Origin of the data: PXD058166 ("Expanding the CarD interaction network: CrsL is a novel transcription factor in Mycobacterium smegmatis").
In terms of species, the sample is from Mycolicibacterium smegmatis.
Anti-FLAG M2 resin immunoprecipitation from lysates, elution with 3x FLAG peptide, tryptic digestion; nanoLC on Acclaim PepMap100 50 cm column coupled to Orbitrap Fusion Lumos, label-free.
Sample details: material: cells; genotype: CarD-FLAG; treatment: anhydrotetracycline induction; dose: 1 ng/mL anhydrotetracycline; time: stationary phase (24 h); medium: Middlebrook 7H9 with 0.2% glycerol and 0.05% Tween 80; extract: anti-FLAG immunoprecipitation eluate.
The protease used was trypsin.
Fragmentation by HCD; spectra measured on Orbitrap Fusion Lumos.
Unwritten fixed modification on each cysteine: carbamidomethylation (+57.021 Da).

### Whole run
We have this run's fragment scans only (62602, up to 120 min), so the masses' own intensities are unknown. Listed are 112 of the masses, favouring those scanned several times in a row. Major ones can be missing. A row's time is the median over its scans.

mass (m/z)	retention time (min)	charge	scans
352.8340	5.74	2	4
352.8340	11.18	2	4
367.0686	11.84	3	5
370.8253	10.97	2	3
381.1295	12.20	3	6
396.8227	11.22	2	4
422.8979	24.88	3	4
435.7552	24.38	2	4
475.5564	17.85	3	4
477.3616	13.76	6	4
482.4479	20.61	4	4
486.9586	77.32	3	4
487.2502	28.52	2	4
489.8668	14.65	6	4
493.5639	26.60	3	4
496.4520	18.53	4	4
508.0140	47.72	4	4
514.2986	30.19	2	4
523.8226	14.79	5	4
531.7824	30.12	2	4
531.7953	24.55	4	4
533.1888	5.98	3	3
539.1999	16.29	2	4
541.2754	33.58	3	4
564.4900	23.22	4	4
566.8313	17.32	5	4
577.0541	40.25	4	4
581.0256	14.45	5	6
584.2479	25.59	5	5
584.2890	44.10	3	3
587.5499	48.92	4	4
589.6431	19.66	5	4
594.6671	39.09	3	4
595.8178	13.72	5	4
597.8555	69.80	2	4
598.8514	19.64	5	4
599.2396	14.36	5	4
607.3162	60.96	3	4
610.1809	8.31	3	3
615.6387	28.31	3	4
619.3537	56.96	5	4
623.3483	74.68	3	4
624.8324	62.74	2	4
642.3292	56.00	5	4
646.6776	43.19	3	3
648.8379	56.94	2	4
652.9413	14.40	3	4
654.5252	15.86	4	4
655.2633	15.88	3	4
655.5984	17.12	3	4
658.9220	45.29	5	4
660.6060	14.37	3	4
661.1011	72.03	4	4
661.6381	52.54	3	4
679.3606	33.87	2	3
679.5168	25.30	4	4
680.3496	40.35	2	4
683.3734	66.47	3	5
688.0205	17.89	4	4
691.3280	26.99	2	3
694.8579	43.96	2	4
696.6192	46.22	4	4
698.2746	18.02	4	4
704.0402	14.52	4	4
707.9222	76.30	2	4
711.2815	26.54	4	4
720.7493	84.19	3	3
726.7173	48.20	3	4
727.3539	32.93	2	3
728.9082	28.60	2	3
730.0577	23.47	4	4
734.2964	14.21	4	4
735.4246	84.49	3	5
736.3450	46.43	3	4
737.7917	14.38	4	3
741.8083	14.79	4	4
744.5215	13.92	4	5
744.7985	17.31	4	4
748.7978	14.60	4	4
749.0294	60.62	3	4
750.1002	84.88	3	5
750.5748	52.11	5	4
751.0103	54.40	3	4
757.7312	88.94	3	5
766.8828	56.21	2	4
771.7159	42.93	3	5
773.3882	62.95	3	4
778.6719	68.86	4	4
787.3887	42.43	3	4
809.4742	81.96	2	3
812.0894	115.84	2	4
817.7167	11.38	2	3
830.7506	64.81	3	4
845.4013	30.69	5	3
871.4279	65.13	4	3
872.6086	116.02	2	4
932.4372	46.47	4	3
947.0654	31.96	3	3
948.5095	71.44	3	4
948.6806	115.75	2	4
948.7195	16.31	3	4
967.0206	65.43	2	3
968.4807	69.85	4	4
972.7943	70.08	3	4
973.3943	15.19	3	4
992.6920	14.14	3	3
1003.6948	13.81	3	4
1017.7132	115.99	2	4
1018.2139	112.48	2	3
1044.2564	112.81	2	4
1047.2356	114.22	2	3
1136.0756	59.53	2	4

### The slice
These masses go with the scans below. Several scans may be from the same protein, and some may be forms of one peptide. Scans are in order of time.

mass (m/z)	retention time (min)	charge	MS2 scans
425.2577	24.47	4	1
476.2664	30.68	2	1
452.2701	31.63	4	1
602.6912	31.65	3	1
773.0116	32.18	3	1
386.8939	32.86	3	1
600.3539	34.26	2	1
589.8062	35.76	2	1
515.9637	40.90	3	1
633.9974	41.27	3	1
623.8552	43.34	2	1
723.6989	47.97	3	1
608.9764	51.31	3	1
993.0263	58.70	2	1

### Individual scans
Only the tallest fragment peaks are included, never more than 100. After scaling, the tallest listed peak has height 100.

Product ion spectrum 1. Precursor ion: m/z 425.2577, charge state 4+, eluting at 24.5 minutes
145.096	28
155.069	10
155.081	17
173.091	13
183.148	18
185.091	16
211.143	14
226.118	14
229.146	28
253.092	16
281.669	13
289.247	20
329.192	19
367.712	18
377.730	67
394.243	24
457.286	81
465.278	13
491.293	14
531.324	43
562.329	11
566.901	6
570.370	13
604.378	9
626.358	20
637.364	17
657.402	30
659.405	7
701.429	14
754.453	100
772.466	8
Putative IDs: {"ATAPKPAPPLPSLPGRK": "90%"}
Ion assignments: y7 754.453, y4 457.286, y7++ 377.730, y10++ 531.324, y6 657.402, y4++ 229.146, a2 145.096, int. APKP 394.243, int. PL-CO 183.148, b8++ 367.712, b2-H2O 155.081, b7 637.364, int. PS 185.091, int. PL 211.143, b3-H2O 226.118, int. PKPAP 491.293, y5 570.370, b2 173.091

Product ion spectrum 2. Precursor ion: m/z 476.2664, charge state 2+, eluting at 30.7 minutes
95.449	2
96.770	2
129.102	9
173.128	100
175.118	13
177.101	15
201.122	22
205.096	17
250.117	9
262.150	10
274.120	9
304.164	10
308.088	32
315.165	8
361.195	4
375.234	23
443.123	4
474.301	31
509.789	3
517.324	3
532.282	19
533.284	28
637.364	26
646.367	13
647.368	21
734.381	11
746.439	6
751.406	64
Putative IDs: {"SLNYVLSR": "99%"}
Ion assignments: a2 173.128, y6 751.406, y4 474.301, y5 637.364, y3 375.234, b2 201.122, y1 175.118, y6-NH3 734.381, y2 262.150, b3 315.165

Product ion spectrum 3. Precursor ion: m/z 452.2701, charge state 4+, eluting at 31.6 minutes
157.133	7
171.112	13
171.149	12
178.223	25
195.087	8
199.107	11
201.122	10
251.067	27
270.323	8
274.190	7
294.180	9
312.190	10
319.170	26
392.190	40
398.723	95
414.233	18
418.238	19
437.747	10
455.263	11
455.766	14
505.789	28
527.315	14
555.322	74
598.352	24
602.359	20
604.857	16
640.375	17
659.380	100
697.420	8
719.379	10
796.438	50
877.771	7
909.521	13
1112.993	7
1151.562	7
Putative IDs: {"SKPTIAVVTLHGAIVSGR": "99%"}
Ion assignments: y7 659.380, y8++ 398.723, y11++ 555.322, y8 796.438, y10++ 505.789, y3 319.170, b6 598.352, y6 602.359, y4 418.238, b4 414.233, y13++ 640.375, y12++ 604.857, b5 527.315, y9 909.521, int. AV 171.112, y9++ 455.263, b2-NH3 199.107, int. VT 201.122, int. PTI 312.190, int. PTI-H2O 294.180, int. HG 195.087, b7 697.420

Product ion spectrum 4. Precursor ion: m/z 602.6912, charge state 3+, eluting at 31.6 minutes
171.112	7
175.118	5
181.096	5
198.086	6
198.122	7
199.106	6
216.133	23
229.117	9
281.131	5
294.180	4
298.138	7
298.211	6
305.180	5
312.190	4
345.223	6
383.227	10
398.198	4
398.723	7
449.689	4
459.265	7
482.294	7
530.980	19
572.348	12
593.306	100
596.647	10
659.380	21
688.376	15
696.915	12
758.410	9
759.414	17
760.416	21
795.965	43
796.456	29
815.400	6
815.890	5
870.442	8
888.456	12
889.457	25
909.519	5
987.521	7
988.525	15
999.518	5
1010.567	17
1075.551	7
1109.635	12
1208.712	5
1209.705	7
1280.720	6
The same neutral mass as scan 3, in a different charge state and at about the same time. Shared peaks include scan 3's y7, y8++ and y9.
Putative IDs: {"SKPTIAVVTLHGAIVSGR": "99%"}
Ion assignments: y16++ 795.965, b2 216.133, y7 659.380, y16+++ 530.980, y10 1010.567, y14++ 696.915, y11 1109.635, int. PTIA 383.227, y12 isotope 1209.705, y8++ 398.723, int. PTIAV 482.294, b2-H2O 198.122, b2-NH3 199.106, y1 175.118, y9 909.519, y12 1208.712, int. PTI-H2O 294.180, int. PTI 312.190

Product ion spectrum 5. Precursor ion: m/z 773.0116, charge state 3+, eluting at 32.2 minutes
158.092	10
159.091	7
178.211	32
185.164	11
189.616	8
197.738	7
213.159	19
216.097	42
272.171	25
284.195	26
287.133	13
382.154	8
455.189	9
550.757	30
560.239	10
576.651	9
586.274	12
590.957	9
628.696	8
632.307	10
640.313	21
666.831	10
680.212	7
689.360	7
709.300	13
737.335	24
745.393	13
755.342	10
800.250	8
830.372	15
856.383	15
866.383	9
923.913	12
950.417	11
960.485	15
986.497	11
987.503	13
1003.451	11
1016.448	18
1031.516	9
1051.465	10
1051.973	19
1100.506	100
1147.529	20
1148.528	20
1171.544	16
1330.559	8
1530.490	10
Putative IDs: {"TNANADAWSTNAPFTDEQHAR": "99%"}
Ion assignments: y9 1100.506, b2 216.097, y9++ 550.757, y13++ 737.335, y5 640.313, y19++ isotope 1051.973, y10 1171.544, y14++ 830.372, y7 856.383, b3 287.133, y10++ 586.274, y17-NH3++ 950.417, y8 1003.451, y1-NH3 158.092, y6 755.342, y19++ 1051.465, b5-NH3 455.189, immonium W 159.091

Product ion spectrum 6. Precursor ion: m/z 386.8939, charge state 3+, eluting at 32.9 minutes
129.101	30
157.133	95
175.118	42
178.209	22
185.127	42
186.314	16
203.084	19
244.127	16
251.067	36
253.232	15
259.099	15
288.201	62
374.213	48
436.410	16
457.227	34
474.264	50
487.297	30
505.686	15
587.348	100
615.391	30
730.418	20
Putative IDs: {"IAMLDKIAAGR": "99%"}
Ion assignments: a2 157.133, y4 374.213, b2 185.127, y1 175.118, y6 615.391, y5 487.297, y7 730.418, int. AM 203.084, int. DK 244.127

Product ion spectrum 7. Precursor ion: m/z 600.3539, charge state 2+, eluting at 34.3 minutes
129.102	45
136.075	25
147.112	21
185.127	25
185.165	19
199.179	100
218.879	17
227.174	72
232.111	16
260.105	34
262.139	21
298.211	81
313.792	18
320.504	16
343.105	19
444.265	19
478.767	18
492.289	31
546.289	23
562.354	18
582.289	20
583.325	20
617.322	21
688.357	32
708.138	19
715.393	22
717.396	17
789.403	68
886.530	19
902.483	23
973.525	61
Putative IDs: {"LLALTAAAQEKA": "99%"}
Ion assignments: a2 199.179, b3 298.211, b2 227.174, y8 789.403, y10 973.525, y7 688.357, int. LA 185.127, y9 902.483, y5 546.289, y6 617.322

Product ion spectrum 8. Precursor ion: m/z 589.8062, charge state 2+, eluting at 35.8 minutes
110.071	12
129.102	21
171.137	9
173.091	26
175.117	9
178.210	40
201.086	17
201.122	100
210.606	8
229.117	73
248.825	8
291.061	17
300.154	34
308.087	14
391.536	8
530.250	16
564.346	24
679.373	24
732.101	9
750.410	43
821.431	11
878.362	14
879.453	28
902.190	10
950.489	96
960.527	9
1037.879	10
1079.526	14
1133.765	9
Putative IDs: {"VEAEADLLYR": "99%"}
Ion assignments: a2 201.122, y8 950.489, b2 229.117, y6 750.410, b3 300.154, y7 879.453, int. EA-CO 173.091, y5 679.373, y4 564.346, int. EA 201.086, y9 1079.526, y1 175.117

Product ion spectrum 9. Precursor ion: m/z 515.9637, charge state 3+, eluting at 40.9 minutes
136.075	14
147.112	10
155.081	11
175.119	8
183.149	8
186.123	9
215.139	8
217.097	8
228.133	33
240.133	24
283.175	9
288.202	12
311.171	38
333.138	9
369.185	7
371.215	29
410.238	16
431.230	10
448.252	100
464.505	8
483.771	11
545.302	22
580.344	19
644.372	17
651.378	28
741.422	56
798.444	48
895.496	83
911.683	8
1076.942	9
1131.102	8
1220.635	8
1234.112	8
Putative IDs: {"VQLPAAAPGPVQELR": "99%"}
Ion assignments: y8++ 448.252, y8 895.496, y6 741.422, y7 798.444, int. PAAA 311.171, b2 228.133, y6++ 371.215, b7 651.378, int. PAA 240.133, y4 545.302, b6 580.344, y5 644.372, int. QLPA 410.238, y2 288.202, y9++ 483.771, int. PG 155.081, y1 175.119

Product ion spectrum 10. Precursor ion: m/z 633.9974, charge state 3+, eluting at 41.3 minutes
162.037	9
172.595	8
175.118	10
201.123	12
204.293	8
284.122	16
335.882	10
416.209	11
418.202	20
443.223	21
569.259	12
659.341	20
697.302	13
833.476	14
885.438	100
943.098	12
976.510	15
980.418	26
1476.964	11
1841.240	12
Putative IDs: {"GVSIAATSNTLPEQLGEGR": "60%"}
Ion assignments: y8 885.438, y8++ 443.223, y4 418.202, y6 659.341, int. SI 201.123, int. SNTL 416.209, y1 175.118

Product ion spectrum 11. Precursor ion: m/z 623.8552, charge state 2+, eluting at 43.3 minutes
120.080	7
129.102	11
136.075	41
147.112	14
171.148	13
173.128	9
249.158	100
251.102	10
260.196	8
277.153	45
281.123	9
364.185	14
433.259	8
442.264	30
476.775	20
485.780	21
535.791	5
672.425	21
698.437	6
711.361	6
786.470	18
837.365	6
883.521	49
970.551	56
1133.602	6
Putative IDs: {"LYSPNGIELIK": "99%"}
Ion assignments: a2 249.158, y9 970.551, y8 883.521, b2 277.153, immonium Y 136.075, y8++ 442.264, y9++ 485.780, y6 672.425, y9-H2O++ 476.775, y7 786.470, y1 147.112, b3 364.185, y1-H2O 129.102, int. YS 251.102, y8-H2O++ 433.259, y2 260.196

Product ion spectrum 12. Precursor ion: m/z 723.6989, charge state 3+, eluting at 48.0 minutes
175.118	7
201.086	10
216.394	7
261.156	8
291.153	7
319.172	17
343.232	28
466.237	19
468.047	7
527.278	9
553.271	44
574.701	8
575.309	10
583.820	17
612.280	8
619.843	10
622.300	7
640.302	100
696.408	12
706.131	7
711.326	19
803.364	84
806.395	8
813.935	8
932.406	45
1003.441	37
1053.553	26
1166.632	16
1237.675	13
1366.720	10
Putative IDs: {"KLTPQQLEDLAEYSSFSGR": "99%"}
Ion assignments: y6 640.302, y7 803.364, y8 932.406, y5 553.271, y9 1003.441, b3 343.232, b9 1053.553, y4 466.237, int. PQQLED 711.326, y3 319.172, b10++ 583.820, b10 1166.632, b11 1237.675, b6 696.408, b12 1366.720, int. AE 201.086, b10-NH3++ 575.309, b9++ 527.278, y1 175.118

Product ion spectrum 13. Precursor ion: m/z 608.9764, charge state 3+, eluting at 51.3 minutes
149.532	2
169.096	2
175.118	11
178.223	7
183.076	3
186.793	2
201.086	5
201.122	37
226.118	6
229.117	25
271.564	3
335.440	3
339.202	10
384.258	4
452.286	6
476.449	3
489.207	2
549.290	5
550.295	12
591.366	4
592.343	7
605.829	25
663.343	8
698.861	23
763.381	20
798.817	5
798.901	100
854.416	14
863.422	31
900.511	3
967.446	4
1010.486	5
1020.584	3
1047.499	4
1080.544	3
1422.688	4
Putative IDs: {"VEAEADLLYRDFVER": "99%"}
Ion assignments: y13++ 798.901, a2 201.122, y14++ 863.422, b2 229.117, y9++ 605.829, y11++ 698.861, y12++ 763.381, y14-H2O++ 854.416, y4 550.295, y1 175.118, y10++ 663.343, y8++ 549.290, int. EA 201.086, b12 1422.688, y8-NH3 1080.544, int. EA-H2O 183.076

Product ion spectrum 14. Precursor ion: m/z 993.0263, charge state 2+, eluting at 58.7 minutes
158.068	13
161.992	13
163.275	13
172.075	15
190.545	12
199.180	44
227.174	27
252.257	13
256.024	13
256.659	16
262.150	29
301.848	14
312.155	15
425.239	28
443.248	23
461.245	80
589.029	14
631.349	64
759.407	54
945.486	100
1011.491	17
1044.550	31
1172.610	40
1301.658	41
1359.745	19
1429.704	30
Putative IDs: {"LIESLQEQVWQGIAQSR": "99%"}
Ion assignments: y8 945.486, y4 461.245, y6 631.349, y7 759.407, a2 199.180, y11 1301.658, y10 1172.610, y9 1044.550, y12 1429.704, y2 262.150, b4-H2O 425.239, b2 227.174, b4 443.248

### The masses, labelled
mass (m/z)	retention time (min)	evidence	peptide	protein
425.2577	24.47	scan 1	ATAPKPAPPLPSLPGRK	sppA
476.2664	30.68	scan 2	SLNYVLSR	Uncharacterized protein (I7GG54)
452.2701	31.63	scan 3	SKPTIAVVTLHGAIVSGR	sppA
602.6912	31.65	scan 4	SKPTIAVVTLHGAIVSGR	sppA
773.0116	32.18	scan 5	TNANADAWSTNAPFTDEQHAR	sppA
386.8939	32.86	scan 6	IAMLDKIAAGR	Uncharacterized protein (I7GG54)
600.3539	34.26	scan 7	LLALTAAAQEKA	ATP/GTP-binding integral membrane protein (A0QW31)
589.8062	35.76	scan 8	VEAEADLLYR	sppA
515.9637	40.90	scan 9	VQLPAAAPGPVQELR	sppA
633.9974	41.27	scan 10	GVSIAATSNTLPEQLGEGR (uncertain)	ATP/GTP-binding integral membrane protein (A0QW31), if the peptide is right
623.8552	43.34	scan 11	LYSPNGIELIK	Uncharacterized protein (I7GG54)
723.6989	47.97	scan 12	KLTPQQLEDLAEYSSFSGR	Uncharacterized protein (I7GG54)
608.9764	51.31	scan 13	VEAEADLLYRDFVER	sppA
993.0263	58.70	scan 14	LIESLQEQVWQGIAQSR	sppA

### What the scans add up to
- Scans 1, 3, 4, 5, 8, 9, 13 and 14: 7 peptides of Signal peptide peptidase SppA, 67K type (sppA, A0QSH0). These scans cover residues 87-101, 197-213, 282-316 and 439-474 of its 594 residues.
- Scans 2, 6, 11 and 12: 4 peptides of Uncharacterized protein (MSMEI_6610, I7GG54). These scans cover residues 270-288, 296-314 and 436-446 of its 466 residues.